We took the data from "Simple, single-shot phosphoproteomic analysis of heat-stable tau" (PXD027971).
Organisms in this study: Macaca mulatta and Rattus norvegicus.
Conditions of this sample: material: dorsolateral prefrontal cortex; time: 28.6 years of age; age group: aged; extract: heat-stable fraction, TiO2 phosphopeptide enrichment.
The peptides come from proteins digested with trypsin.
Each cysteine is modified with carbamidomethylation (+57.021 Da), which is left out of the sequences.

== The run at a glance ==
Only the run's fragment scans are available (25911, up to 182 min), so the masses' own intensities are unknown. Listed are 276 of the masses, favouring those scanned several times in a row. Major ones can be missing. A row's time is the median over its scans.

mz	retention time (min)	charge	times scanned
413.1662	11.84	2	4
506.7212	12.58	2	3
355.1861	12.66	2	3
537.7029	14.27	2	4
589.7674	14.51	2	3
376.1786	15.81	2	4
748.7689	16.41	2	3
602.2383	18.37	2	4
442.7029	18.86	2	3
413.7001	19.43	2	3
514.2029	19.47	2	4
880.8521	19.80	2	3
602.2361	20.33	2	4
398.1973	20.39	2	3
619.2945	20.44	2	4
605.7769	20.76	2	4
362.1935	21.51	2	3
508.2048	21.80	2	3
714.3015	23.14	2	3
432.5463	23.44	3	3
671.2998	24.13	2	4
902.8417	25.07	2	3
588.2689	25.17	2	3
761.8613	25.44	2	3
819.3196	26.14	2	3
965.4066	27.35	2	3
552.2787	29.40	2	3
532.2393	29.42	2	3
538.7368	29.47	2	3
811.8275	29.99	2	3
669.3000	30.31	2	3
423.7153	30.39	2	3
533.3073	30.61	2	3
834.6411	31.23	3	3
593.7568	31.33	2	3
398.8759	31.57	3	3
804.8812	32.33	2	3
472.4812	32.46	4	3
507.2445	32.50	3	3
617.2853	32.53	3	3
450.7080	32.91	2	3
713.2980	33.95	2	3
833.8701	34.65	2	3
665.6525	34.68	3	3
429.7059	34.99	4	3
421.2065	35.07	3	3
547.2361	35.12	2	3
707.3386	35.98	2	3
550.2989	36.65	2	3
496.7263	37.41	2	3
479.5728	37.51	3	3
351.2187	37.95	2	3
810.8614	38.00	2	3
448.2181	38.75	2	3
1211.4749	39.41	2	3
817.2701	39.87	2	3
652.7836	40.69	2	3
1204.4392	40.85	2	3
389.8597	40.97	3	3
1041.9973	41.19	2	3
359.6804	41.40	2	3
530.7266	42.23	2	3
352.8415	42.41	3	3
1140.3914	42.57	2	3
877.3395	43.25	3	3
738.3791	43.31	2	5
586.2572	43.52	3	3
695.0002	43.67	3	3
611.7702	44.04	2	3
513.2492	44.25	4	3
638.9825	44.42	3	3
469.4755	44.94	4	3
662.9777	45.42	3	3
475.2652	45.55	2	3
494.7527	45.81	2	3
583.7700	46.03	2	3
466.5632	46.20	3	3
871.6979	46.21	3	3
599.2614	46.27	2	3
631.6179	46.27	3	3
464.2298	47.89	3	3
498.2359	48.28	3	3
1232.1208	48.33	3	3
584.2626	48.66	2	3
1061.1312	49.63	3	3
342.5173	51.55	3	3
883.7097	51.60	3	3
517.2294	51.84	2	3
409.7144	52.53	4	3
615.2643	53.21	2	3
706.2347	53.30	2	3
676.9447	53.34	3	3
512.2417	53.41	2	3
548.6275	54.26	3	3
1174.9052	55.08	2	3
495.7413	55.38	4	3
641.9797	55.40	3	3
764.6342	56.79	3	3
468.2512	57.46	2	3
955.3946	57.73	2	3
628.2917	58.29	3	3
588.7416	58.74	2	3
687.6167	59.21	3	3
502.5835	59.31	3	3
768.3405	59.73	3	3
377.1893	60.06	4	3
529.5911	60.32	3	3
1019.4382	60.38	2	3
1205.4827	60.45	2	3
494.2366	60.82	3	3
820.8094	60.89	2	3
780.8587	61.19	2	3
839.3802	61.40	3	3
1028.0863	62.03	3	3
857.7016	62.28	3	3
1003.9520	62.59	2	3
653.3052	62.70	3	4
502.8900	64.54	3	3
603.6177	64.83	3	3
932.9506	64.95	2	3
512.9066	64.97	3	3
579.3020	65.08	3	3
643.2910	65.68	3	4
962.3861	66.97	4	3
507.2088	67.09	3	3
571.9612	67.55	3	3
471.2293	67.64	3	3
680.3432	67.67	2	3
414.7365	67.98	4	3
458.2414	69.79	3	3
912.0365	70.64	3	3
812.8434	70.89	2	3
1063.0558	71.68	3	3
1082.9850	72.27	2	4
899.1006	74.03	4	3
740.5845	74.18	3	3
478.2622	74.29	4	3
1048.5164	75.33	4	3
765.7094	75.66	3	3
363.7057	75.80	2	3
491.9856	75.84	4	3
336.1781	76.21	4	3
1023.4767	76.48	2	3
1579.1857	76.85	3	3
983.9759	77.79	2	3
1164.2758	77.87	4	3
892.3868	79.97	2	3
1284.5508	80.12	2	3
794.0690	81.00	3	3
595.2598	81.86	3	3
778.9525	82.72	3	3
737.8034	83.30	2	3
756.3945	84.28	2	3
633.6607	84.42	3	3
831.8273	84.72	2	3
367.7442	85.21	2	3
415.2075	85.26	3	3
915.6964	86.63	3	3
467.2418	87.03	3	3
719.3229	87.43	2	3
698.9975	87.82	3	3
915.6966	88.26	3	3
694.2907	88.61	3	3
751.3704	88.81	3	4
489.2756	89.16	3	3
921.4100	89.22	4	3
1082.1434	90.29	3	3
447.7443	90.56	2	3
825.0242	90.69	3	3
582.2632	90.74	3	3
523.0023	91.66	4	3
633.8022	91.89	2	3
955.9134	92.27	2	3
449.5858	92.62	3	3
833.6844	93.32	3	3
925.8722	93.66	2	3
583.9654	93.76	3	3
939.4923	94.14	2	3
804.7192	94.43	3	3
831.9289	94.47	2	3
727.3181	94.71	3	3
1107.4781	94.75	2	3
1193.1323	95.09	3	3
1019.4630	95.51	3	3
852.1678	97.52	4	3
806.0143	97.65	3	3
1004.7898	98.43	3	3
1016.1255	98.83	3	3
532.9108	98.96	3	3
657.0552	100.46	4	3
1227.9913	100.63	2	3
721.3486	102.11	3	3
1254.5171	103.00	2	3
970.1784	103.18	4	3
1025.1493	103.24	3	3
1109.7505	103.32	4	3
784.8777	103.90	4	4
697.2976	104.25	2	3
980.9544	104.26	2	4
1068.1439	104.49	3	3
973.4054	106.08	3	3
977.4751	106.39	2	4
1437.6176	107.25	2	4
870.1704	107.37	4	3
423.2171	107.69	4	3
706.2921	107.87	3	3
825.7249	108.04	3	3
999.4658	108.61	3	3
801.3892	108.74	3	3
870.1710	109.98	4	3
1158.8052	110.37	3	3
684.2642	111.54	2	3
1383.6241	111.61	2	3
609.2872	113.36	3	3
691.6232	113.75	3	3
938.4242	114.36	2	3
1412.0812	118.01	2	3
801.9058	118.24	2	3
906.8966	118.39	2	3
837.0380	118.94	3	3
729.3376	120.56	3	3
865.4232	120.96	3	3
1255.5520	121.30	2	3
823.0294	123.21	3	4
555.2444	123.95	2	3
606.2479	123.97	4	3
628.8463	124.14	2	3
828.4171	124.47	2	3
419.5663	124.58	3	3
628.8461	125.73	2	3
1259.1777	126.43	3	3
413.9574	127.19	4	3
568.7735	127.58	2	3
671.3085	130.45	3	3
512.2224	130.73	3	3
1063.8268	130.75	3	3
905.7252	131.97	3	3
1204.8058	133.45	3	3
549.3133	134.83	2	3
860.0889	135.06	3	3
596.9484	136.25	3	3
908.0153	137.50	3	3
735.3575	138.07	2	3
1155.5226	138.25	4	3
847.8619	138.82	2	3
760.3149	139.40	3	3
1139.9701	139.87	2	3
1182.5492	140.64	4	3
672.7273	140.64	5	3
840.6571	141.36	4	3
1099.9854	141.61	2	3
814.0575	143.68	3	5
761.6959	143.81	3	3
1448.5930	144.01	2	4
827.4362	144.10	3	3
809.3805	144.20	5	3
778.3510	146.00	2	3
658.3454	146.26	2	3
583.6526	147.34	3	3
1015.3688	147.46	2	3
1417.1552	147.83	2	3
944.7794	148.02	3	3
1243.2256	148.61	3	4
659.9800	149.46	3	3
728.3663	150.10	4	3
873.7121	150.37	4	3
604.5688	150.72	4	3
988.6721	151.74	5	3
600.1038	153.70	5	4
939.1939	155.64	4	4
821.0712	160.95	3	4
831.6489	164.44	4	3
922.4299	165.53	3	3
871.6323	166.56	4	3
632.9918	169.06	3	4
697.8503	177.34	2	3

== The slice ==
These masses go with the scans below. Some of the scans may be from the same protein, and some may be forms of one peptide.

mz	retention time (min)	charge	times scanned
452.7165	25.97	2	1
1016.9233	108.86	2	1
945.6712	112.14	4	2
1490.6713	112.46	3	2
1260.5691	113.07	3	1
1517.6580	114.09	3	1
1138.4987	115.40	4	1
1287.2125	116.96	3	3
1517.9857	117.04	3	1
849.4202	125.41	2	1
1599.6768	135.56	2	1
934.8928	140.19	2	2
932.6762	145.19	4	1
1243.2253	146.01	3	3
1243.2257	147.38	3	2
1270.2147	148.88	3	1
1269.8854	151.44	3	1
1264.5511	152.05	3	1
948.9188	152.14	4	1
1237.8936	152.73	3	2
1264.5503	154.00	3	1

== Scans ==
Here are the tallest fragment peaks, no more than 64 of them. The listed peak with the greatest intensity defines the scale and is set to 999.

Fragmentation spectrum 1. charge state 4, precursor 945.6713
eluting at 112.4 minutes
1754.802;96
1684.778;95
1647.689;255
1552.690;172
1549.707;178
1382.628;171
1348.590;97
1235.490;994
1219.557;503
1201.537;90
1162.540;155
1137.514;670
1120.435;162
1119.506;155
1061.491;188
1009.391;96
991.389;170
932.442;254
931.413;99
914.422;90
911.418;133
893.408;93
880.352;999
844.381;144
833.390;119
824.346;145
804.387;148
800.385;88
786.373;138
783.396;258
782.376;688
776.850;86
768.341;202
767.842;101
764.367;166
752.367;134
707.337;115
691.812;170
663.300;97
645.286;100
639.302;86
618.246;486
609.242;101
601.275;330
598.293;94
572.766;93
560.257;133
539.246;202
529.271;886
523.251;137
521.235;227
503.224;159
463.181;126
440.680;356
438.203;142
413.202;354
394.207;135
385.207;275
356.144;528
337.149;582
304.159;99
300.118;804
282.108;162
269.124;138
Assigned peaks: 282.108 = internal PSD-H2O | 300.118 = internal PSD | 304.159 = y2 | 337.149 = b3-H2O | 356.144 = internal PEE | 394.207 = internal PPAQ | 413.202 = internal PSDL | 440.680 = y7²⁺ | 463.181 = internal YPSD | 521.235 = b5-H2O | 523.251 = internal PPAQE | 529.271 = y4 | 539.246 = b5 | 598.293 = y5-H3PO4 | 609.242 = y10-H2O²⁺ | 618.246 = y10²⁺ | 782.376 = y7-H3PO4 | 786.373 = b8-H2O | 804.387 = b8 | 824.346 = y14²⁺ | 880.352 = y7 | 911.418 = y8-H3PO4 | 914.422 = b9-H2O | 932.442 = b9 | 991.389 = y8-H2O | 1009.391 = y8 | 1061.491 = b10 | 1120.435 = y9-H2O | 1137.514 = y10-H3PO4 | 1162.540 = b11 | 1201.537 = b12-H2O | 1219.557 = b12 | 1235.490 = y10 | 1348.590 = y11 | 1382.628 = b13 | 1549.707 = y14-H3PO4 | 1552.690 = b15-H2O | 1647.689 = y14 | 1754.802 = b17
Sequences that fit:
1. EPQPSPPAQETGYSTLAQSYPSDLPEEPSS[+79.9663]PQER, good, 85%
2. another sequence or form, speculative, 15%
Protein: Microtubule-associated protein (EGK_04746, G7N8T0)

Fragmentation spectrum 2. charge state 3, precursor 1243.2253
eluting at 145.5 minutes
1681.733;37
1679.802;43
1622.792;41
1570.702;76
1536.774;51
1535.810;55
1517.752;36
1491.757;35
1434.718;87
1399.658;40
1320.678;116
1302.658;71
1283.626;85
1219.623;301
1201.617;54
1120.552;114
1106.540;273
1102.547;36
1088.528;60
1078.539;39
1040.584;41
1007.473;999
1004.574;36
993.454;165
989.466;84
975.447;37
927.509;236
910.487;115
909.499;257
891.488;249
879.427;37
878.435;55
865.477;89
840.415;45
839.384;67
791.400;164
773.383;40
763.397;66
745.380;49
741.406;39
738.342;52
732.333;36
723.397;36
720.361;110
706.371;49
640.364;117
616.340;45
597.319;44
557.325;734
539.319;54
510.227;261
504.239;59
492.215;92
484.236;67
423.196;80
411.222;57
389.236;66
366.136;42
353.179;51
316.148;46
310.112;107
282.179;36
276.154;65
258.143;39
Assigned peaks: 258.143 = y2-H2O | 276.154 = y2 | 282.179 = internal PLA | 310.112 = b3 | 316.148 = internal DLS | 389.236 = y3 | 411.222 = internal PALE | 423.196 = b4 | 484.236 = internal PLASD | 492.215 = b5-H2O | 504.239 = y9²⁺ | 510.227 = b5 | 539.319 = y5-H2O | 557.325 = y5 | 597.319 = internal PLASDI | 640.364 = y6-H3PO4 | 720.361 = b7 | 738.342 = y6 | 741.406 = y7-H3PO4 | 773.383 = b8-H2O | 791.400 = b8 | 839.384 = y7 | 840.415 = b17²⁺ | 878.435 = b9 | 909.499 = y9-H3PO4 | 975.447 = b10-H2O | 989.466 = y9-H2O | 993.454 = b10 | 1007.473 = y9 | 1078.539 = a11 | 1088.528 = b11-H2O | 1102.547 = y10-H2O | 1106.540 = b11 | 1120.552 = y10 | 1201.617 = b12-H2O | 1219.623 = b12 | 1283.626 = y11 | 1302.658 = b13-H2O | 1320.678 = b13 | 1434.718 = b14 | 1517.752 = b15-H2O | 1570.702 = y14 | 1622.792 = b16 | 1679.802 = b17 | 1681.733 = y15-H2O
Sequences that fit:
1. GHDLSPLASDILTNTSGSM[+15.9949]DEGDDYLPATT[+79.9663]PALEK, firm, 98%
Protein: Microtubule-associated protein (EGK_04746, G7N8T0)

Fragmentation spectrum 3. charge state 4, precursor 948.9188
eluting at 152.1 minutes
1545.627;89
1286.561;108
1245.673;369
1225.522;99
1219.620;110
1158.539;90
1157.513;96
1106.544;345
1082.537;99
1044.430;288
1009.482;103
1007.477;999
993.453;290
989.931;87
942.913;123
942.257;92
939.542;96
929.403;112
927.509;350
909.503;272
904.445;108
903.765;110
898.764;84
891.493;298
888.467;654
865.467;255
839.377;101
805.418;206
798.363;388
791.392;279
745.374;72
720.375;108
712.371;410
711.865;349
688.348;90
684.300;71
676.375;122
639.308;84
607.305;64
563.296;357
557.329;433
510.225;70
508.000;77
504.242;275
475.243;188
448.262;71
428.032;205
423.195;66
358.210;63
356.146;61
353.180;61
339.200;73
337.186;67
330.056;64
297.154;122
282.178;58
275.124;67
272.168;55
Assigned peaks: 282.178 = internal PLA | 423.195 = b4 | 504.242 = y9²⁺ | 510.225 = b5 | 557.329 = y5 | 720.375 = b7 | 791.392 = b8 | 839.377 = y7 | 909.503 = y9-H3PO4 | 993.453 = b10 | 1007.477 = y9 | 1106.544 = b11 | 1219.620 = b12
Sequences that fit:
1. GHDLSPLASDILTNTS[+79.9663]GSMDEGDDYLPATT[+79.9663]PALEK selected as M+1, speculative, 20%
2. GHDLSPLASDILTNTSGS[+79.9663]MDEGDDYLPATT[+79.9663]PALEK selected as M+1, speculative, 15%
3. GHDLSPLASDILTNT[+79.9663]SGSMDEGDDYLPATT[+79.9663]PALEK selected as M+1, speculative, 10%
4. GHDLSPLASDILT[+79.9663]NTSGSMDEGDDYLPATT[+79.9663]PALEK selected as M+1, speculative, 10%
5. another sequence or form, tentative, 45%
Protein: Microtubule-associated protein (EGK_04746, G7N8T0), if the peptide is right

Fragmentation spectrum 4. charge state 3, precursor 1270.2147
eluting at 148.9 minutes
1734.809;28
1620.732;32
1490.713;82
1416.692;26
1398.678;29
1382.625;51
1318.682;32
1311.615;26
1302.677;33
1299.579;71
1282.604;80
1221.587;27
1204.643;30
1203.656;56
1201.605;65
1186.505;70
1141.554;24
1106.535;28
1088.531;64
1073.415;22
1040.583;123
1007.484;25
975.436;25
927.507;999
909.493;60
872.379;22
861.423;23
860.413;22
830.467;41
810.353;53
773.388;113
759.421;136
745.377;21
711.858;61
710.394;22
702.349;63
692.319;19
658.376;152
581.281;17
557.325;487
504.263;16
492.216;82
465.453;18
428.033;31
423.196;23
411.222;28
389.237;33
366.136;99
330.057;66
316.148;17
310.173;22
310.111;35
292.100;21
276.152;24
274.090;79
Assigned peaks: 276.152 = y2 | 292.100 = b3-H2O | 310.111 = b3 | 316.148 = internal SDI | 389.237 = y3 | 411.222 = internal PALE | 423.196 = b4 | 492.216 = b5-H3PO4 | 557.325 = y5 | 658.376 = y6 | 702.349 = b7-H3PO4 | 759.421 = y7 | 773.388 = b8-H3PO4 | 830.467 = y8 | 860.413 = b9-H3PO4 | 861.423 = b9-H3PO4 isotope | 909.493 = y9-H2O | 927.507 = y9 | 975.436 = b10-H3PO4 | 1040.583 = y10 | 1073.415 = b10 | 1088.531 = b11-H3PO4 | 1186.505 = b11 | 1201.605 = b12-H3PO4 | 1203.656 = y11 | 1299.579 = b12 | 1302.677 = b13-H3PO4 | 1318.682 = y12 | 1382.625 = b13-H2O | 1416.692 = b14-H3PO4 | 1490.713 = y14 | 1734.809 = y16
Sequences that fit:
1. GHDLS[+79.9663]PLASDILTNTS[+79.9663]GSM[+15.9949]DEGDDYLPATTPALEK selected as M+1, speculative, 35%
2. GHDLS[+79.9663]PLASDILTNTSGS[+79.9663]M[+15.9949]DEGDDYLPATTPALEK selected as M+1, speculative, 30%
3. GHDLS[+79.9663]PLASDILTNT[+79.9663]SGSM[+15.9949]DEGDDYLPATTPALEK selected as M+1, speculative, 15%
4. GHDLS[+79.9663]PLASDILT[+79.9663]NTSGSM[+15.9949]DEGDDYLPATTPALEK selected as M+1, speculative, 15%
Protein: Microtubule-associated protein (EGK_04746, G7N8T0)

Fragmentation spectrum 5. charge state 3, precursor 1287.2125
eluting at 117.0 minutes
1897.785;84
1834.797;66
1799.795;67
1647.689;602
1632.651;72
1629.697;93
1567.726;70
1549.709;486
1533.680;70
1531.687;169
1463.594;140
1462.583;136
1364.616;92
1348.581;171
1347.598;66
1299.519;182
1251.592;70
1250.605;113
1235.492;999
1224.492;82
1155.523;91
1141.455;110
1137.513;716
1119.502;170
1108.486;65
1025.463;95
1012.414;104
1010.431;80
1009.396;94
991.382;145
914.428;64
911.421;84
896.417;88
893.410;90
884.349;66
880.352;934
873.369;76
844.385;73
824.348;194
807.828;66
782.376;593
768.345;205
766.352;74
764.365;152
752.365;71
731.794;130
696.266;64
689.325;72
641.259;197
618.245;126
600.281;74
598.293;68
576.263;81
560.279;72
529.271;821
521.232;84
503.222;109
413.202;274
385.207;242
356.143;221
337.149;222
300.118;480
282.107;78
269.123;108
Relative to scan 1, this peptide measures about 79.96 Da heavier. Recurring here: that scan's y4, y7, y8, y10, y10²⁺, y11, y14 and y14²⁺. Shifted by that mass: scan 1's b8 to 884.349, b9 to 1012.414, b10 to 1141.455, b12 to 1299.519, b13 to 1462.583.
Assigned peaks: 282.107 = internal PSD-H2O | 300.118 = internal PSD | 337.149 = b3-H2O | 356.143 = internal PEE | 413.202 = internal PSDL | 521.232 = b5-H3PO4 | 529.271 = y4 | 598.293 = y5-H3PO4 | 618.245 = y10²⁺ | 696.266 = y5 | 782.376 = y7-H3PO4 | 824.348 = y14²⁺ | 880.352 = y7 | 884.349 = b8 | 911.421 = y8-H3PO4 | 914.428 = b9-H3PO4 | 991.382 = y8-H2O | 1009.396 = y8 | 1012.414 = b9 | 1137.513 = y10-H3PO4 | 1141.455 = b10 | 1224.492 = b11-H2O | 1235.492 = y10 | 1250.605 = y11-H3PO4 | 1299.519 = b12 | 1348.581 = y11 | 1364.616 = b13-H3PO4 | 1462.583 = b13 | 1463.594 = y12 | 1549.709 = y14-H3PO4 | 1629.697 = y14-H2O | 1632.651 = b15-H2O | 1647.689 = y14 | 1799.795 = y16-H3PO4 | 1834.797 = b17 | 1897.785 = y16
Sequences that fit:
1. EPQPS[+79.9663]PPAQETGYSTLAQSYPSDLPEEPSS[+79.9663]PQER, good, 90%
Protein: Microtubule-associated protein (EGK_04746, G7N8T0)

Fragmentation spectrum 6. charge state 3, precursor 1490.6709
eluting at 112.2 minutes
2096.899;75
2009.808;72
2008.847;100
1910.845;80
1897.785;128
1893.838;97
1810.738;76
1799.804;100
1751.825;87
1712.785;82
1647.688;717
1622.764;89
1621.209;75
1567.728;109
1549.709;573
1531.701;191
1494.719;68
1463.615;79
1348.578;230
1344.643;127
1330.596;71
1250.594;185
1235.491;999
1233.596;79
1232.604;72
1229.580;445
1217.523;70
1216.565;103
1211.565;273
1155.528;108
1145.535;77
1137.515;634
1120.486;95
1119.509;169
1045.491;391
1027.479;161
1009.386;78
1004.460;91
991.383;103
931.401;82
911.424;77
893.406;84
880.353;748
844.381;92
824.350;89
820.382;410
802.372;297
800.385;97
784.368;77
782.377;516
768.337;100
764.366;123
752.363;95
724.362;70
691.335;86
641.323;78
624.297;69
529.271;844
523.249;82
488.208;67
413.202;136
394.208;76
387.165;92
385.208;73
Relative to scan 5, this peptide measures about 610.38 Da heavier. Shared peaks include that scan's y7, y8, y10, y11, y12, y14, y14²⁺ and y16. Shifted by that mass: that scan's b8 to 1494.719 (b14 here), b9 to 1622.764 (b15 here), b10 to 1751.825 (b16 here).
Assigned peaks: 387.165 = b3-H2O | 394.208 = internal PPAQ | 413.202 = internal PSDL | 488.208 = b4-H2O | 523.249 = b9²⁺ | 529.271 = y4 | 624.297 = internal PPAQET | 691.335 = b6 | 782.377 = y7-H3PO4 | 802.372 = b7-H2O | 820.382 = b7 | 824.350 = y14²⁺ | 880.353 = y7 | 911.424 = y8-H3PO4 | 991.383 = y8-H2O | 1009.386 = y8 | 1027.479 = b9-H2O | 1045.491 = b9 | 1137.515 = y10-H3PO4 | 1211.565 = b11-H2O | 1229.580 = b11 | 1235.491 = y10 | 1250.594 = y11-H3PO4 | 1348.578 = y11 | 1463.615 = y12 | 1494.719 = b14 | 1549.709 = y14-H3PO4 | 1621.209 = y29²⁺ | 1622.764 = b15 | 1647.688 = y14 | 1712.785 = y15-H3PO4 | 1751.825 = b16 | 1799.804 = y16-H3PO4 | 1810.738 = y15 | 1897.785 = y16 | 2096.899 = y18
Sequences that fit:
1. EFQTGKEPQPSPPAQETGYSTLAQSYPSDLPEEPSS[+79.9663]PQER, fair, 70%
2. EFQTGKEPQPSPPAQETGYSTLAQSYPSDLPEEPS[+79.9663]SPQER, speculative, 15%
Protein: Microtubule-associated protein (EGK_04746, G7N8T0)

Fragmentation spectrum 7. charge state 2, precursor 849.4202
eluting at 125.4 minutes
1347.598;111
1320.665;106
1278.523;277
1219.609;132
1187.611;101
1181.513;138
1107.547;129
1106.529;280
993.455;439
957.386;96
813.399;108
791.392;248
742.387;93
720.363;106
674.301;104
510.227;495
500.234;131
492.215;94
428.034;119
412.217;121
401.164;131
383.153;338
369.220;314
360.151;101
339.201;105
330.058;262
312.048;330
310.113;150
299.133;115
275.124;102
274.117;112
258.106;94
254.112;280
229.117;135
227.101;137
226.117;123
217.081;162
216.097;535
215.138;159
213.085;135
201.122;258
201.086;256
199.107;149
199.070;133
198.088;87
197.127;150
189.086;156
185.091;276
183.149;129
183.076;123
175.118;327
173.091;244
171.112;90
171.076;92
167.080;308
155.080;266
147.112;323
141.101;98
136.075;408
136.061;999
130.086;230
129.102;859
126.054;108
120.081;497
Compared with scan 2, this peptide measures about 2029.83 Da lighter. The peaks in common include scan 2's b3, b5, b7, b8, b10, b11, b12 and b13.
Assigned peaks: 310.113 = b3 | 360.151 = y4-H2O | 492.215 = b5-H2O | 510.227 = b5 | 720.363 = b7 | 791.392 = b8 | 993.455 = b10 | 1106.529 = b11 | 1219.609 = b12 | 1320.665 = b13
Sequences that fit:
1. GHDLSPLASDILTNTSG, firm, 99%
Protein: Microtubule-associated protein (EGK_04746, G7N8T0)

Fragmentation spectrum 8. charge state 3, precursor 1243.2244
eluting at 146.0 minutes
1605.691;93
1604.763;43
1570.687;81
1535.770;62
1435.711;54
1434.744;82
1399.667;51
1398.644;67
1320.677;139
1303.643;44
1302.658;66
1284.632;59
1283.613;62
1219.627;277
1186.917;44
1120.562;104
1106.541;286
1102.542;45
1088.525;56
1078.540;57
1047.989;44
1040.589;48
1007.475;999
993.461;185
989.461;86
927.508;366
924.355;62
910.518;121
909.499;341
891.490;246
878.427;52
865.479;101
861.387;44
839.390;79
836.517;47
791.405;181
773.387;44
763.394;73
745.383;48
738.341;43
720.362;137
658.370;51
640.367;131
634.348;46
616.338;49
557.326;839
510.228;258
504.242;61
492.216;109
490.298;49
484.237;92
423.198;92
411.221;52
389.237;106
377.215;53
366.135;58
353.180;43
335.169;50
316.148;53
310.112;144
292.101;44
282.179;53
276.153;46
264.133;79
The same precursor as scan 2. Shared peaks include that scan's y5, y6, y7, y9, y9²⁺, y10, y11 and y14.
Assigned peaks: 276.153 = y2 | 282.179 = internal PLA | 292.101 = b3-H2O | 310.112 = b3 | 316.148 = internal DLS | 389.237 = y3 | 411.221 = internal PALE | 423.198 = b4 | 484.237 = internal PLASD | 492.216 = b5-H2O | 504.242 = y9²⁺ | 510.228 = b5 | 557.326 = y5 | 640.367 = y6-H3PO4 | 720.362 = b7 | 738.341 = y6 | 773.387 = b8-H2O | 791.405 = b8 | 839.390 = y7 | 878.427 = b9 | 909.499 = y9-H3PO4 | 989.461 = y9-H2O | 993.461 = b10 | 1007.475 = y9 | 1078.540 = a11 | 1088.525 = b11-H2O | 1102.542 = y10-H2O | 1106.541 = b11 | 1120.562 = y10 | 1219.627 = b12 | 1283.613 = y11 | 1302.658 = b13-H2O | 1320.677 = b13 | 1398.644 = y12 | 1535.770 = b15 | 1570.687 = y14 | 1604.763 = b16-H2O
Sequences that fit:
1. GHDLSPLASDILTNTSGSM[+15.9949]DEGDDYLPATT[+79.9663]PALEK, good, 95%
Protein: Microtubule-associated protein (EGK_04746, G7N8T0)

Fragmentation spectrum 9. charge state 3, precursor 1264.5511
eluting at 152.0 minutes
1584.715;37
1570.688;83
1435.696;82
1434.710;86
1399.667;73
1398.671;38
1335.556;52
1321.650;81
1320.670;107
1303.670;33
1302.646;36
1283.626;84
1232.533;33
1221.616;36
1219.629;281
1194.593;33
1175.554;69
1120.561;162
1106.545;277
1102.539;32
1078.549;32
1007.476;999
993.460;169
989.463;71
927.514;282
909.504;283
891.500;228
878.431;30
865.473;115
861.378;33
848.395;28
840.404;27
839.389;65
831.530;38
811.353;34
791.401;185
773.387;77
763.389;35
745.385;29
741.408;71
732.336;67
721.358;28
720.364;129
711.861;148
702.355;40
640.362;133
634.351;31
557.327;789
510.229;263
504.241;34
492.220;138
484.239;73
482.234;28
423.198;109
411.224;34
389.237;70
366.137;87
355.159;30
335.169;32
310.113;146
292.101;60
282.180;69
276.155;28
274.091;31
Assigned peaks: 276.155 = y2 | 282.180 = internal PLA | 292.101 = b3-H2O | 310.113 = b3 | 389.237 = y3 | 411.224 = internal PALE | 423.198 = b4 | 482.234 = a5 | 484.239 = internal PLASD | 492.220 = b5-H2O | 504.241 = y9²⁺ | 510.229 = b5 | 557.327 = y5 | 640.362 = y6-H3PO4 | 702.355 = b7-H2O | 720.364 = b7 | 741.408 = y7-H3PO4 | 773.387 = b8-H2O | 791.401 = b8 | 839.389 = y7 | 840.404 = b17²⁺ | 878.431 = b9 | 909.504 = y9-H3PO4 | 989.463 = y9-H2O | 993.460 = b10 | 1007.476 = y9 | 1078.549 = a11 | 1102.539 = y10-H2O | 1106.545 = b11 | 1120.561 = y10 | 1219.629 = b12 | 1283.626 = y11 | 1320.670 = b13 | 1434.710 = b14 | 1570.688 = y14
Sequences that fit:
1. GHDLSPLASDILTNTSGS[+79.9663]MDEGDDYLPATT[+79.9663]PALEK, tentative, 45%
2. GHDLSPLASDILTNTS[+79.9663]GSMDEGDDYLPATT[+79.9663]PALEK, speculative, 35%
3. GHDLSPLASDILTNT[+79.9663]SGSMDEGDDYLPATT[+79.9663]PALEK, speculative, 15%
Protein: Microtubule-associated protein (EGK_04746, G7N8T0)

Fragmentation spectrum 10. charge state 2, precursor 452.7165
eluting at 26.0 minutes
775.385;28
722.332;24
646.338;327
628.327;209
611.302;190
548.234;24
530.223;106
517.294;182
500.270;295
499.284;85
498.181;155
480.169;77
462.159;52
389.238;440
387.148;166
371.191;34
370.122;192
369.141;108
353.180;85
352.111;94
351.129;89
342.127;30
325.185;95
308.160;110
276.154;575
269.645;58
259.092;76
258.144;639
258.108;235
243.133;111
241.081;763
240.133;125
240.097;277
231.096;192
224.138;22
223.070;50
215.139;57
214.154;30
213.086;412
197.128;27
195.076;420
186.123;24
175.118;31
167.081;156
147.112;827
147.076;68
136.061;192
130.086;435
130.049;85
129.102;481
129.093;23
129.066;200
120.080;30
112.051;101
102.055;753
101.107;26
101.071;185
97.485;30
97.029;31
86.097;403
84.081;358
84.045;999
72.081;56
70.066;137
Assigned peaks: 84.045 = imm(E-H2O) | 84.081 = imm(K-NH3) | 86.097 = imm(L/I) | 101.071 = imm(Q) | 101.107 = imm(K) | 102.055 = a1 | 129.102 = y1-H2O | 130.086 = y1-NH3 | 147.112 = y1 | 215.139 = internal IE-CO | 231.096 = a2 | 240.097 = internal EQ-H2O | 241.081 = b2-H2O | 243.133 = internal IE | 258.108 = internal EQ | 258.144 = y2-H2O | 259.092 = b2 | 276.154 = y2 | 353.180 = internal EQI-H2O | 369.141 = internal EEQ-H2O | 370.122 = b3-H2O | 371.191 = internal EQI | 387.148 = internal EEQ | 389.238 = y3 | 498.181 = b4-H2O | 499.284 = y4-H2O | 500.270 = y4-NH3 | 517.294 = y4 | 628.327 = y5-H2O | 646.338 = y5 | 775.385 = y6
Sequences that fit:
1. EEEQIEK, good, 95%
Protein: Microtubule-associated protein (EGK_04746, G7N8T0)

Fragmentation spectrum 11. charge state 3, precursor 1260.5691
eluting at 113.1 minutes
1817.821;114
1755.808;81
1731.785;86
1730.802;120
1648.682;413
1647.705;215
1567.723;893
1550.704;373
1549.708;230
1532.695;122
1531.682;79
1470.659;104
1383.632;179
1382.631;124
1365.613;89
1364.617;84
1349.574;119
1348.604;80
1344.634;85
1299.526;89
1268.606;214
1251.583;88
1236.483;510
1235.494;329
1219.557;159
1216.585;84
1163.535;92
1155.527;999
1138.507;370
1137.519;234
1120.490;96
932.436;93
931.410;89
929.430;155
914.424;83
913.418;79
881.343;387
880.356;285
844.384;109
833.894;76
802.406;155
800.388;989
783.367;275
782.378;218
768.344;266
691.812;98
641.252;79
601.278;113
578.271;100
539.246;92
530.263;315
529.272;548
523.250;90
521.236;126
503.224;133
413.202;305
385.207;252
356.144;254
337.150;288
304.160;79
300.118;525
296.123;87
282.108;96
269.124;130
Assigned peaks: 282.108 = internal PSD-H2O | 300.118 = internal PSD | 304.160 = y2 | 337.150 = b3-H2O | 356.144 = internal PEE | 413.202 = internal PSDL | 521.236 = b5-H2O | 523.250 = internal PPAQE | 529.272 = y4 | 539.246 = b5 | 578.271 = y10²⁺ | 782.378 = y7-H2O | 783.367 = y7-NH3 | 800.388 = y7 | 914.424 = b9-H2O | 929.430 = y8 | 932.436 = b9 | 1137.519 = y10-H2O | 1138.507 = y10-NH3 | 1155.527 = y10 | 1219.557 = b12 | 1251.583 = y11-NH3 | 1268.606 = y11 | 1364.617 = b13-H2O | 1365.613 = b13-NH3 | 1382.631 = b13 | 1383.632 = y12 | 1470.659 = y13 | 1549.708 = y14-H2O | 1550.704 = y14-NH3 | 1567.723 = y14 | 1730.802 = y15 | 1817.821 = y16
Sequences that fit:
1. EPQPSPPAQETGYST[+79.9663]LAQSYPSDLPEEPSSPQER, speculative, 30%
2. EPQPSPPAQETGYS[+79.9663]TLAQSYPSDLPEEPSSPQER, speculative, 30%
3. EPQPSPPAQETGYSTLAQS[+79.9663]YPSDLPEEPSSPQER, speculative, 15%
4. EPQPSPPAQET[+79.9663]GYSTLAQSYPSDLPEEPSSPQER, speculative, 5%
5. another sequence or form, speculative, 20%
Protein: Microtubule-associated protein (EGK_04746, G7N8T0), if the peptide is right

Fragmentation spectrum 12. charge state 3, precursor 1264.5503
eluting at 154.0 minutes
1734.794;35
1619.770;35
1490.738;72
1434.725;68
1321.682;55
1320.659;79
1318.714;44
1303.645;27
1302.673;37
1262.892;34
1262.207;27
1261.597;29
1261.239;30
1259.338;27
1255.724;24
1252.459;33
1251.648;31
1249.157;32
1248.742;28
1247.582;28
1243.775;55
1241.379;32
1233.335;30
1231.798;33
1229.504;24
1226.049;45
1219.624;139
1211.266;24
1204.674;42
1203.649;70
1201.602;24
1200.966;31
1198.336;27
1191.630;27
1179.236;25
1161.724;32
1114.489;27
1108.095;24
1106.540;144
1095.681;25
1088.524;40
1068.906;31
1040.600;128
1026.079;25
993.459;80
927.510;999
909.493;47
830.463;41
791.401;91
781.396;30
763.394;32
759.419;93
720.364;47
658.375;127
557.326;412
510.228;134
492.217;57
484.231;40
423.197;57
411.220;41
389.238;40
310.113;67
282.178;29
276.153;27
Compared with scan 2, the neutral mass is about 63.97 Da heavier. Shared peaks include that scan's b8, b10, b11, b12, b14, y2, y3 and y5.
Assigned peaks: 276.153 = y2 | 282.178 = internal PLA | 310.113 = b3 | 389.238 = y3 | 411.220 = internal PALE | 423.197 = b4 | 492.217 = b5-H2O | 510.228 = b5 | 557.326 = y5 | 658.375 = y6 | 720.364 = b7 | 759.419 = y7 | 791.401 = b8 | 830.463 = y8 | 909.493 = y9-H2O | 927.510 = y9 | 993.459 = b10 | 1040.600 = y10 | 1088.524 = b11-H2O | 1106.540 = b11 | 1191.630 = a12 | 1203.649 = y11 | 1219.624 = b12 | 1302.673 = b13-H2O | 1434.725 = b14 | 1490.738 = y14 | 1619.770 = y15 | 1734.794 = y16
Sequences that fit:
1. GHDLSPLASDILTNTS[+79.9663]GS[+79.9663]MDEGDDYLPATTPALEK, tentative, 55%
2. GHDLSPLASDILTNT[+79.9663]S[+79.9663]GSMDEGDDYLPATTPALEK, speculative, 25%
3. GHDLSPLASDILTNT[+79.9663]SGS[+79.9663]MDEGDDYLPATTPALEK, speculative, 20%
Protein: Microtubule-associated protein (EGK_04746, G7N8T0)

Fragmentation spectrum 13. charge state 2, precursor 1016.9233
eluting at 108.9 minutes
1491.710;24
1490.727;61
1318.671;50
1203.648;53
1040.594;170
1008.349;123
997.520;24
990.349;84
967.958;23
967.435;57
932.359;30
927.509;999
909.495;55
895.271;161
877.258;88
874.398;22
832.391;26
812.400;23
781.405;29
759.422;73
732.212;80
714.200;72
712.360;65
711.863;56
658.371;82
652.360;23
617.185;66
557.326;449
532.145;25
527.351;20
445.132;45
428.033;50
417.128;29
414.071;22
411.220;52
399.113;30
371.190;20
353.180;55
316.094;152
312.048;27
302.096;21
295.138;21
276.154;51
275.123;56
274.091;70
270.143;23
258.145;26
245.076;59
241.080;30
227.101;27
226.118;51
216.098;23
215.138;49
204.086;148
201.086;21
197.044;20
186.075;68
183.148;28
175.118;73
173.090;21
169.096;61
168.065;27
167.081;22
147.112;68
Assigned peaks: 147.112 = y1 | 169.096 = internal PA | 173.090 = internal AT | 245.076 = internal DE | 258.145 = y2-H2O | 270.143 = internal PAT | 276.154 = y2 | 302.096 = internal DEG | 316.094 = b3-H3PO4 | 371.190 = internal PATT | 411.220 = internal PALE | 414.071 = b3 | 445.132 = b4-H3PO4 | 557.326 = y5 | 617.185 = b6-H3PO4 | 658.371 = y6 | 732.212 = b7-H3PO4 | 759.422 = y7 | 895.271 = b8-H3PO4 | 909.495 = y9-H2O | 927.509 = y9 | 1008.349 = b9-H3PO4 | 1040.594 = y10 | 1203.648 = y11 | 1318.671 = y12 | 1490.727 = y14
Sequences that fit:
1. S[+79.9663]MDEGDDYLPATTPALEK, firm, 99%
Protein: Microtubule-associated protein (EGK_04746, G7N8T0)

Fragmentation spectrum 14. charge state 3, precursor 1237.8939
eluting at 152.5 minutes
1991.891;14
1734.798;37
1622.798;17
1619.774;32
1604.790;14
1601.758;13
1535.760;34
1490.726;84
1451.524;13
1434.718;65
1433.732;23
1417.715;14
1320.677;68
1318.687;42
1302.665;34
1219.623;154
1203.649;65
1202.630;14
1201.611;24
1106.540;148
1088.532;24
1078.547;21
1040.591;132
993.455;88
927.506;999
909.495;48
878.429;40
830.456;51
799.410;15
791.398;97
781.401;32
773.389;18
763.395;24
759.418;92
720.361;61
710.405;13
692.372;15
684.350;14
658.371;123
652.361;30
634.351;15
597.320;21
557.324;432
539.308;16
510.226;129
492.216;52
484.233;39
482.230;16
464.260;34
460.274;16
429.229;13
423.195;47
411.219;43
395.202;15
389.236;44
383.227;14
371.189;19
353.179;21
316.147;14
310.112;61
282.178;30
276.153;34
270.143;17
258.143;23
Against scan 8, this peptide measures about 15.99 Da lighter. Recurring here: that scan's b10, b11, b12, b13, b15, y2, y3 and y5.
Assigned peaks: 258.143 = y2-H2O | 270.143 = internal PAT | 276.153 = y2 | 282.178 = internal PLA | 310.112 = b3 | 316.147 = internal DLS | 371.189 = internal PATT | 383.227 = internal LPAT | 389.236 = y3 | 395.202 = a4 | 411.219 = internal PALE | 423.195 = b4 | 429.229 = internal SDIL | 460.274 = y4 | 464.260 = y9²⁺ | 482.230 = a5 | 492.216 = b5-H2O | 510.226 = b5 | 557.324 = y5 | 597.320 = internal PLASDI | 658.371 = y6 | 692.372 = a7 | 720.361 = b7 | 759.418 = y7 | 773.389 = b8-H2O | 791.398 = b8 | 830.456 = y8 | 878.429 = b9 | 909.495 = y9-H2O | 927.506 = y9 | 993.455 = b10 | 1040.591 = y10 | 1078.547 = a11 | 1088.532 = b11-H2O | 1106.540 = b11 | 1201.611 = b12-H2O | 1203.649 = y11 | 1219.623 = b12 | 1302.665 = b13-H2O | 1318.687 = y12 | 1320.677 = b13 | 1434.718 = b14 | 1490.726 = y14 | 1535.760 = b15 | 1601.758 = y15-H2O | 1604.790 = b16-H2O | 1619.774 = y15 | 1622.798 = b16 | 1734.798 = y16 | 1991.891 = y19-H3PO4
Sequences that fit:
1. GHDLSPLASDILTNTSGS[+79.9663]MDEGDDYLPATTPALEK, fair, 70%
2. GHDLSPLASDILTNTS[+79.9663]GSMDEGDDYLPATTPALEK, speculative, 25%
Protein: Microtubule-associated protein (EGK_04746, G7N8T0)

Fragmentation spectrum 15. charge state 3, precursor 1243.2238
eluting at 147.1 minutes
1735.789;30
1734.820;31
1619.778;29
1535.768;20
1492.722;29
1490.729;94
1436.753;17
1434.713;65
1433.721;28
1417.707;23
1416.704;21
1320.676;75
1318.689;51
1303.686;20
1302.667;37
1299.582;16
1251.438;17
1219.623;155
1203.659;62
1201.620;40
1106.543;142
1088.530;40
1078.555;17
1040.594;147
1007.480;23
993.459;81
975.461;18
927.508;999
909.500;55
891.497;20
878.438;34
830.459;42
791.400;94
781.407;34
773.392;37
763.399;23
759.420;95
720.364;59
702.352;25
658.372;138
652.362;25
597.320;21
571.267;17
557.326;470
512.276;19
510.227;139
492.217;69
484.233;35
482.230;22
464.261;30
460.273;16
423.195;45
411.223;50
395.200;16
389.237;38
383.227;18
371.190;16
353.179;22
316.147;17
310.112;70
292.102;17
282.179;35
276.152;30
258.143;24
Same precursor as scan 8. A modification may sit on another residue here, which would move the fragments between the two sites. Recurring here: scan 8's b10, b11, b12, b13, b15, y2, y3 and y5.
Assigned peaks: 258.143 = y2-H2O | 276.152 = y2 | 282.179 = internal PLA | 292.102 = b3-H2O | 310.112 = b3 | 316.147 = internal DLS | 371.190 = internal PATT | 383.227 = internal LPAT | 389.237 = y3 | 395.200 = a4 | 411.223 = internal PALE | 423.195 = b4 | 460.273 = y4 | 464.261 = y9²⁺ | 482.230 = a5 | 492.217 = b5-H2O | 510.227 = b5 | 557.326 = y5 | 597.320 = internal PLASDI | 658.372 = y6 | 702.352 = b7-H2O | 720.364 = b7 | 759.420 = y7 | 773.392 = b8-H2O | 791.400 = b8 | 830.459 = y8 | 878.438 = b9 | 909.500 = y9-H2O | 927.508 = y9 | 975.461 = b10-H2O | 993.459 = b10 | 1040.594 = y10 | 1078.555 = a11 | 1088.530 = b11-H2O | 1106.543 = b11 | 1201.620 = b12-H2O | 1203.659 = y11 | 1219.623 = b12 | 1302.667 = b13-H2O | 1318.689 = y12 | 1320.676 = b13 | 1416.704 = b14-H2O | 1417.707 = b14-NH3 | 1433.721 = y13 | 1434.713 = b14 | 1490.729 = y14 | 1535.768 = b15 | 1619.778 = y15 | 1734.820 = y16
Sequences that fit:
1. GHDLSPLASDILTNTS[+79.9663]GSM[+15.9949]DEGDDYLPATTPALEK, tentative, 55%
2. GHDLSPLASDILTNTSGS[+79.9663]M[+15.9949]DEGDDYLPATTPALEK, tentative, 40%
Protein: Microtubule-associated protein (EGK_04746, G7N8T0)

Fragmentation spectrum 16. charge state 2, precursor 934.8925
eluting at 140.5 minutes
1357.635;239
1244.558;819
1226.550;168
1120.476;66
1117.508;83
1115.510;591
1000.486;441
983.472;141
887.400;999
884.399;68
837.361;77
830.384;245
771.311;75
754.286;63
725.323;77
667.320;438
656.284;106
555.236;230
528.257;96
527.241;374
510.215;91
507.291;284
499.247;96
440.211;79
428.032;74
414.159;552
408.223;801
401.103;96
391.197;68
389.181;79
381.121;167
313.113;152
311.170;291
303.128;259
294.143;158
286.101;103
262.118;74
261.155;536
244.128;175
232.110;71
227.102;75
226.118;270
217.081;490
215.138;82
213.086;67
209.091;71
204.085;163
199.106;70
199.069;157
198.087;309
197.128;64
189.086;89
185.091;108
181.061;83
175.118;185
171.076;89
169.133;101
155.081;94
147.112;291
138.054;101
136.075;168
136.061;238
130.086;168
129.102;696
Assigned peaks: 129.102 = y1-H2O | 130.086 = y1-NH3 | 136.075 = imm(Y) | 147.112 = y1 | 189.086 = a2 | 199.069 = b2-H2O | 217.081 = b2 | 244.128 = y2-NH3 | 261.155 = y2 | 262.118 = internal FN | 286.101 = b3-H3PO4 | 381.121 = internal GYC | 391.197 = y3-NH3 | 408.223 = y3 | 414.159 = b4-H3PO4 | 507.291 = y4 | 527.241 = b5-H3PO4 | 656.284 = b6-H3PO4 | 667.320 = y5 | 771.311 = b7-H3PO4 | 830.384 = y6 | 884.399 = b8-H3PO4 | 887.400 = y7 | 1000.486 = y8 | 1115.510 = y9 | 1226.550 = y10-H2O | 1244.558 = y10 | 1357.635 = y11
Sequences that fit:
1. TDS[+79.9663]QLEDLGYCVFNK, good, 95%
Protein: Microtubule-associated protein (EGK_04746, G7N8T0)

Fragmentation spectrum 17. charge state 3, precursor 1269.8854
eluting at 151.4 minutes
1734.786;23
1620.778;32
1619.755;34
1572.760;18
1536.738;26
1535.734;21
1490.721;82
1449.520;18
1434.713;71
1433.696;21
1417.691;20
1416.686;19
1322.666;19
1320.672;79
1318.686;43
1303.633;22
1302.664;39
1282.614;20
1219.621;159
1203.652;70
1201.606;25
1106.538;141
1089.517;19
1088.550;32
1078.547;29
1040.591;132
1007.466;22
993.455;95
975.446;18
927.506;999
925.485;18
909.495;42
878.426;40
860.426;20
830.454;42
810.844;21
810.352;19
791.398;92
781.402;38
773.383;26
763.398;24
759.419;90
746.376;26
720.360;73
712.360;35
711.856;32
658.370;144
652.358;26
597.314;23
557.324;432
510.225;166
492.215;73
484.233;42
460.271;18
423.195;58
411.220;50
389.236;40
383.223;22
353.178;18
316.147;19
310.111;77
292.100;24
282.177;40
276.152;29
Compared with scan 2, this peptide measures about 79.98 Da heavier. The peaks in common include that scan's b10, b11, b12, b13, b14, y2, y3 and y5.
Assigned peaks: 276.152 = y2 | 282.177 = internal PLA | 292.100 = b3-H2O | 310.111 = b3 | 316.147 = internal DLS | 383.223 = internal LPAT | 389.236 = y3 | 411.220 = internal PALE | 423.195 = b4 | 460.271 = y4 | 484.233 = internal PLASD | 492.215 = b5-H2O | 510.225 = b5 | 557.324 = y5 | 597.314 = internal PLASDI | 658.370 = y6 | 720.360 = b7 | 759.419 = y7 | 763.398 = a8 | 773.383 = b8-H2O | 791.398 = b8 | 830.454 = y8 | 860.426 = b9-H2O | 878.426 = b9 | 909.495 = y9-H2O | 927.506 = y9 | 975.446 = b10-H2O | 993.455 = b10 | 1040.591 = y10 | 1078.547 = a11 | 1106.538 = b11 | 1201.606 = b12-H2O | 1203.652 = y11 | 1219.621 = b12 | 1302.664 = b13-H2O | 1318.686 = y12 | 1320.672 = b13 | 1416.686 = b14-H2O | 1417.691 = b14-NH3 | 1433.696 = y13 | 1434.713 = b14 | 1490.721 = y14 | 1619.755 = y15 | 1734.786 = y16
Sequences that fit:
1. GHDLSPLASDILTNTS[+79.9663]GS[+79.9663]M[+15.9949]DEGDDYLPATTPALEK, fair, 75%
2. GHDLSPLASDILTNT[+79.9663]S[+79.9663]GSM[+15.9949]DEGDDYLPATTPALEK, speculative, 10%
3. GHDLSPLASDILTNT[+79.9663]SGS[+79.9663]M[+15.9949]DEGDDYLPATTPALEK, speculative, 10%
Protein: Microtubule-associated protein (EGK_04746, G7N8T0)

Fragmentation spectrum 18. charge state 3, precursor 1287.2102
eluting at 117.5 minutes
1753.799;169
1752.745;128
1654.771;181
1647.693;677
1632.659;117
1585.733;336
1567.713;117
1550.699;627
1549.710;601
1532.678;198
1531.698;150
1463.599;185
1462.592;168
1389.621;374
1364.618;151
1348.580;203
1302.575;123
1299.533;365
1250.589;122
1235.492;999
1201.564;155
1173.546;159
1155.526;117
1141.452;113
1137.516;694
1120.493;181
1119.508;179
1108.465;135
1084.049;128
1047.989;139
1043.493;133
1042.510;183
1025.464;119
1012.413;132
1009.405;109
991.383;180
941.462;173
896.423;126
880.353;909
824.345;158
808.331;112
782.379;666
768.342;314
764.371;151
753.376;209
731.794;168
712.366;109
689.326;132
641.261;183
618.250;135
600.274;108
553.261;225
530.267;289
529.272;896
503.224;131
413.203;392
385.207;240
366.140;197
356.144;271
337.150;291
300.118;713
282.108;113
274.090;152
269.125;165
The same precursor as scan 5. Shared peaks include scan 5's y7, y8, y10, y10²⁺, y11, y12, y14 and y14²⁺.
Assigned peaks: 282.108 = internal PSD-H2O | 300.118 = internal PSD | 337.150 = b3-H2O | 356.144 = internal PEE | 413.203 = internal PSDL | 529.272 = y4 | 618.250 = y10²⁺ | 782.379 = y7-H3PO4 | 824.345 = y14²⁺ | 880.353 = y7 | 991.383 = y8-H2O | 1009.405 = y8 | 1012.413 = b9 | 1043.493 = b10-H3PO4 | 1137.516 = y10-H3PO4 | 1141.452 = b10 | 1201.564 = b12-H3PO4 | 1235.492 = y10 | 1250.589 = y11-H3PO4 | 1299.533 = b12 | 1348.580 = y11 | 1364.618 = b13-H3PO4 | 1462.592 = b13 | 1463.599 = y12 | 1549.710 = y14-H3PO4 | 1632.659 = b15-H2O | 1647.693 = y14
Sequences that fit:
1. EPQPS[+79.9663]PPAQETGYSTLAQSYPSDLPEEPSS[+79.9663]PQER, fair, 75%
2. EPQPS[+79.9663]PPAQETGYSTLAQSYPSDLPEEPS[+79.9663]SPQER, speculative, 15%
Protein: Microtubule-associated protein (EGK_04746, G7N8T0)

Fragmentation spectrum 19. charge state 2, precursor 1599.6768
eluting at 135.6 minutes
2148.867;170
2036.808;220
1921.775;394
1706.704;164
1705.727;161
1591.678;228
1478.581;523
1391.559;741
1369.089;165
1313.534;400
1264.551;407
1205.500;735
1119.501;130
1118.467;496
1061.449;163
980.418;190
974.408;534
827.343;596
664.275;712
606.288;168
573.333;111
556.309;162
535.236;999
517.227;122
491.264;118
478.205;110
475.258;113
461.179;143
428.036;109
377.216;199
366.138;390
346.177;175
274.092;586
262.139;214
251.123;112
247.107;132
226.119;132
Assigned peaks: 247.107 = b2-H3PO4 | 262.139 = y2 | 346.177 = b3-H3PO4 | 461.179 = y4-NH3 | 517.227 = y5-H2O | 535.236 = y5 | 556.309 = b5-H3PO4 | 664.275 = y6 | 827.343 = y7 | 974.408 = y8 | 1061.449 = y9 | 1118.467 = y10 | 1205.500 = y11 | 1264.551 = y24-NH3²⁺ | 1369.089 = y26-H2O²⁺ | 1391.559 = y13 | 1478.581 = y14 | 1591.678 = y15 | 1705.727 = y16 | 1921.775 = y18 | 2036.808 = y19
Sequences that fit:
1. YT[+79.9663]VPLPSPVQDSENLSGESGSFYEGTDDK, tentative, 50%
2. YTVPLPS[+79.9663]PVQDSENLSGESGSFYEGTDDK, tentative, 40%
Protein: Microtubule-associated protein (EGK_04746, G7N8T0)

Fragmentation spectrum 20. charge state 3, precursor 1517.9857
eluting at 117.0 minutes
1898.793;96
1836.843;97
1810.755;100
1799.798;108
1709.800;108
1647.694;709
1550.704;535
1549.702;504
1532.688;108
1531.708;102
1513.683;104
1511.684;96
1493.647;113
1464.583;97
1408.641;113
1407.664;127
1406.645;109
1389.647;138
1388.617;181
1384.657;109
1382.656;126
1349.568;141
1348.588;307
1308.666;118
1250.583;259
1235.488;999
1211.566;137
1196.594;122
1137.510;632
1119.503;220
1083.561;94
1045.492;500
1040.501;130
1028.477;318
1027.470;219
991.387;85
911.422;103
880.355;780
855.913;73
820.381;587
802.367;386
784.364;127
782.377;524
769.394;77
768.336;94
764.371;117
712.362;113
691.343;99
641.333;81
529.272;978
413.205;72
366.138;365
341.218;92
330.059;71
Assigned peaks: 413.205 = internal PSDL | 529.272 = y4 | 691.343 = b6 | 782.377 = y7-H3PO4 | 802.367 = b7-H2O | 820.381 = b7 | 880.355 = y7 | 911.422 = y8-H3PO4 | 991.387 = y8-H2O | 1027.470 = b9-H2O | 1028.477 = b9-NH3 | 1045.492 = b9 | 1137.510 = y10-H3PO4 | 1211.566 = b11-H3PO4 | 1235.488 = y10 | 1250.583 = y11-H3PO4 | 1348.588 = y11 | 1549.702 = y14-H3PO4 | 1550.704 = y14-H3PO4 isotope | 1647.694 = y14 | 1799.798 = y16-H3PO4 | 1810.755 = y15
Sequences that fit:
1. EFQTGKEPQPS[+79.9663]PPAQETGYSTLAQSYPSDLPEEPSS[+79.9663]PQER selected as M+2, tentative, 55%
2. EFQTGKEPQPS[+79.9663]PPAQETGYSTLAQSYPSDLPEEPS[+79.9663]SPQER selected as M+2, speculative, 10%
3. EFQTGKEPQPSPPAQETGYS[+79.9663]TLAQSYPSDLPEEPSS[+79.9663]PQER selected as M+2, speculative, 5%
4. another sequence or form, speculative, 30%
Protein: Microtubule-associated protein (EGK_04746, G7N8T0), if the peptide is right

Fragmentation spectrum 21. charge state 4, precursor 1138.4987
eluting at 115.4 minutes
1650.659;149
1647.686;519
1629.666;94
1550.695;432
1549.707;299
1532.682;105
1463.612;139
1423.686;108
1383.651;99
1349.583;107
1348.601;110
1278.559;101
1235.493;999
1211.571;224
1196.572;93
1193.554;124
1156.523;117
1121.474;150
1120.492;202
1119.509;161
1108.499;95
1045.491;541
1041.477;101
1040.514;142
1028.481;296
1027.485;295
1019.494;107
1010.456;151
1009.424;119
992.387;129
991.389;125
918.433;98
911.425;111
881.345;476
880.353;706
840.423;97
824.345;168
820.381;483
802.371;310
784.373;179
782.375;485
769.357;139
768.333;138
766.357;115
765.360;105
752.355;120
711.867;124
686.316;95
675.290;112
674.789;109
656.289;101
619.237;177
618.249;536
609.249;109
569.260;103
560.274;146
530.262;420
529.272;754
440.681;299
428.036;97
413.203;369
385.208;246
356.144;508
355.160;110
Assigned peaks: 355.160 = internal EPQ | 356.144 = internal PEE | 413.203 = internal PSDL | 440.681 = y7²⁺ | 529.272 = y4 | 569.260 = y10-H3PO4²⁺ | 609.249 = y10-H2O²⁺ | 618.249 = y10²⁺ | 674.789 = y11²⁺ | 675.290 = y11²⁺ isotope | 782.375 = y7-H3PO4 | 802.371 = b7-H2O | 820.381 = b7 | 824.345 = y14²⁺ | 880.353 = y7 | 911.425 = y8-H3PO4 | 991.389 = y8-H2O | 992.387 = y8-H2O isotope | 1027.485 = b9-H2O | 1028.481 = b9-H2O isotope | 1045.491 = b9 | 1211.571 = b11-H3PO4 | 1235.493 = y10 | 1463.612 = y12 | 1549.707 = y14-H3PO4 | 1629.666 = y14-H2O | 1647.686 = y14
Sequences that fit:
1. EFQTGKEPQPS[+79.9663]PPAQETGYSTLAQSYPSDLPEEPSS[+79.9663]PQER selected as M+1, tentative, 55%
2. EFQTGKEPQPS[+79.9663]PPAQETGYSTLAQSYPSDLPEEPS[+79.9663]SPQER selected as M+1, speculative, 10%
3. EFQTGKEPQPSPPAQETGYS[+79.9663]TLAQSYPSDLPEEPSS[+79.9663]PQER selected as M+1, speculative, 5%
4. another sequence or form, speculative, 30%
Protein: Microtubule-associated protein (EGK_04746, G7N8T0), if the peptide is right

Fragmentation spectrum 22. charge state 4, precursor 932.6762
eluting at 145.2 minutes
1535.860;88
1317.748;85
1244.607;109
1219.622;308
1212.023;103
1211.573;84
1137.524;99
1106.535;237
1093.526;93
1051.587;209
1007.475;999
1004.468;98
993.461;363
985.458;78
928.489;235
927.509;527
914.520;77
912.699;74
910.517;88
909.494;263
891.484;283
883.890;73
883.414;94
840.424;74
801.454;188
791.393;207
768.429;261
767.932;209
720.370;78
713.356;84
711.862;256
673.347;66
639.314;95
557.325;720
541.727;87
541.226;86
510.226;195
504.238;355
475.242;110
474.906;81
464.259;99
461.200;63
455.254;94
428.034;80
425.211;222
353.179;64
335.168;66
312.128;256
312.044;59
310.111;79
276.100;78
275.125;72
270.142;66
The same neutral mass as scan 2, in a different charge state and at about the same time. The peaks in common include scan 2's b8, b10, b11, b12, b17²⁺, y5, y9 and y9²⁺.
Assigned peaks: 270.142 = internal PAT | 310.111 = b3 | 455.254 = y9-H3PO4²⁺ | 504.238 = y9²⁺ | 510.226 = b5 | 557.325 = y5 | 720.370 = b7 | 791.393 = b8 | 840.424 = b17²⁺ | 909.494 = y9-H3PO4 | 993.461 = b10 | 1007.475 = y9 | 1106.535 = b11 | 1219.622 = b12
Sequences that fit:
1. GHDLSPLASDILTNTSGSM[+15.9949]DEGDDYLPATT[+79.9663]PALEK, fair, 65%
2. GHDLSPLASDILTNTSGSM[+15.9949]DEGDDYLPAT[+79.9663]TPALEK, speculative, 20%
3. another sequence or form, speculative, 15%
Protein: Microtubule-associated protein (EGK_04746, G7N8T0)

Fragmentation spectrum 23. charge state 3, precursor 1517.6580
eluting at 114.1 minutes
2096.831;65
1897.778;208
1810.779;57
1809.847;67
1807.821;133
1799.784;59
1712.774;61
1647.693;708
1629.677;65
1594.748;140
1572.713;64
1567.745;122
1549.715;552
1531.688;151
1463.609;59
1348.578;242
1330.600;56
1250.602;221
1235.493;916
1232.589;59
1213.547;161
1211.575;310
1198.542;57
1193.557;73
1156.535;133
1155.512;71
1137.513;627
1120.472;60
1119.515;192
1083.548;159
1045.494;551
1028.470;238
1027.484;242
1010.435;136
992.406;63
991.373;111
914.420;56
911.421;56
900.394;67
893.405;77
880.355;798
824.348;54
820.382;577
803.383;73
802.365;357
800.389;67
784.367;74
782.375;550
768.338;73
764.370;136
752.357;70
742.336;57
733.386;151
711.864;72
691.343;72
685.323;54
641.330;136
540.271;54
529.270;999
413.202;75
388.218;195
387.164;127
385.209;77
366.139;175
Assigned peaks: 387.164 = b3-H2O | 413.202 = internal PSDL | 529.270 = y4 | 685.323 = y6-H3PO4 | 691.343 = b6 | 782.375 = y7-H3PO4 | 802.365 = b7-H2O | 820.382 = b7 | 824.348 = y14²⁺ | 880.355 = y7 | 900.394 = b8-NH3 | 911.421 = y8-H3PO4 | 991.373 = y8-H2O | 1027.484 = b9-H2O | 1028.470 = b9-NH3 | 1045.494 = b9 | 1120.472 = b20²⁺ | 1137.513 = y10-H3PO4 | 1211.575 = b11-H3PO4 | 1235.493 = y10 | 1250.602 = y11-H3PO4 | 1348.578 = y11 | 1463.609 = y12 | 1549.715 = y14-H3PO4 | 1572.713 = y28²⁺ | 1629.677 = y14-H2O | 1647.693 = y14 | 1712.774 = y15-H3PO4 | 1799.784 = y16-H3PO4 | 1810.779 = y15 | 1897.778 = y16
Sequences that fit:
1. EFQTGKEPQPS[+79.9663]PPAQETGYSTLAQSYPSDLPEEPSS[+79.9663]PQER selected as M+1, fair, 65%
2. EFQTGKEPQPS[+79.9663]PPAQETGYSTLAQSYPSDLPEEPS[+79.9663]SPQER selected as M+1, speculative, 15%
3. another sequence or form, speculative, 20%
Protein: Microtubule-associated protein (EGK_04746, G7N8T0), if the peptide is right

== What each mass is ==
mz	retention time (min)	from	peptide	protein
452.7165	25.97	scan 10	EEEQIEK	Microtubule-associated protein (G7N8T0)
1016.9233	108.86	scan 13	S[+79.9663]MDEGDDYLPATTPALEK	Microtubule-associated protein (G7N8T0)
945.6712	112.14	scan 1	EPQPSPPAQETGYSTLAQSYPSDLPEEPSS[+79.9663]PQER	Microtubule-associated protein (G7N8T0)
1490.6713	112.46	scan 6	EFQTGKEPQPSPPAQETGYSTLAQSYPSDLPEEPSS[+79.9663]PQER (site uncertain)	Microtubule-associated protein (G7N8T0)
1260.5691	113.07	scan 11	EPQPSPPAQETGYST[+79.9663]LAQSYPSDLPEEPSSPQER (only a guess)	Microtubule-associated protein (G7N8T0), if the peptide is right
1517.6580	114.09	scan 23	EFQTGKEPQPS[+79.9663]PPAQETGYSTLAQSYPSDLPEEPSS[+79.9663]PQER selected as M+1 (uncertain)	Microtubule-associated protein (G7N8T0), if the peptide is right
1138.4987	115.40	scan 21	EFQTGKEPQPS[+79.9663]PPAQETGYSTLAQSYPSDLPEEPSS[+79.9663]PQER selected as M+1 (uncertain)	Microtubule-associated protein (G7N8T0), if the peptide is right
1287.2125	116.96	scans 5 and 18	EPQPS[+79.9663]PPAQETGYSTLAQSYPSDLPEEPSS[+79.9663]PQER	Microtubule-associated protein (G7N8T0)
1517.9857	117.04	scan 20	EFQTGKEPQPS[+79.9663]PPAQETGYSTLAQSYPSDLPEEPSS[+79.9663]PQER selected as M+2 (uncertain)	Microtubule-associated protein (G7N8T0), if the peptide is right
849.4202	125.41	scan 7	GHDLSPLASDILTNTSG	Microtubule-associated protein (G7N8T0)
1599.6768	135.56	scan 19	YT[+79.9663]VPLPSPVQDSENLSGESGSFYEGTDDK (site uncertain)	Microtubule-associated protein (G7N8T0)
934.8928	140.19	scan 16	TDS[+79.9663]QLEDLGYCVFNK	Microtubule-associated protein (G7N8T0)
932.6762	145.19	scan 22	GHDLSPLASDILTNTSGSM[+15.9949]DEGDDYLPATT[+79.9663]PALEK (site uncertain)	Microtubule-associated protein (G7N8T0)
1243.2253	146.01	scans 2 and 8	GHDLSPLASDILTNTSGSM[+15.9949]DEGDDYLPATT[+79.9663]PALEK	Microtubule-associated protein (G7N8T0)
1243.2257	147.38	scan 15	GHDLSPLASDILTNTS[+79.9663]GSM[+15.9949]DEGDDYLPATTPALEK (site uncertain)	Microtubule-associated protein (G7N8T0)
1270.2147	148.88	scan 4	GHDLS[+79.9663]PLASDILTNTS[+79.9663]GSM[+15.9949]DEGDDYLPATTPALEK selected as M+1 (site uncertain)	Microtubule-associated protein (G7N8T0)
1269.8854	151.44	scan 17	GHDLSPLASDILTNTS[+79.9663]GS[+79.9663]M[+15.9949]DEGDDYLPATTPALEK (site uncertain)	Microtubule-associated protein (G7N8T0)
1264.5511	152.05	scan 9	GHDLSPLASDILTNTSGS[+79.9663]MDEGDDYLPATT[+79.9663]PALEK (site uncertain)	Microtubule-associated protein (G7N8T0)
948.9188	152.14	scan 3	GHDLSPLASDILTNTS[+79.9663]GSMDEGDDYLPATT[+79.9663]PALEK selected as M+1 (only a guess)	Microtubule-associated protein (G7N8T0), if the peptide is right
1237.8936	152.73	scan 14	GHDLSPLASDILTNTSGS[+79.9663]MDEGDDYLPATTPALEK (site uncertain)	Microtubule-associated protein (G7N8T0)
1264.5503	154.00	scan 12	GHDLSPLASDILTNTS[+79.9663]GS[+79.9663]MDEGDDYLPATTPALEK (site uncertain)	Microtubule-associated protein (G7N8T0)

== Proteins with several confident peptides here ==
- Scans 1, 2, 4, 5, 6, 7, 8, 9, 10, 12, 13, 14, 15, 16, 17, 18, 19 and 22: 8 peptides of Microtubule-associated protein (EGK_04746, G7N8T0). These scans cover residues 619-658, 721-755, 765-771 and 860-903 of its 1827 residues. Scans 3, 11, 20, 21 and 23 may belong here too.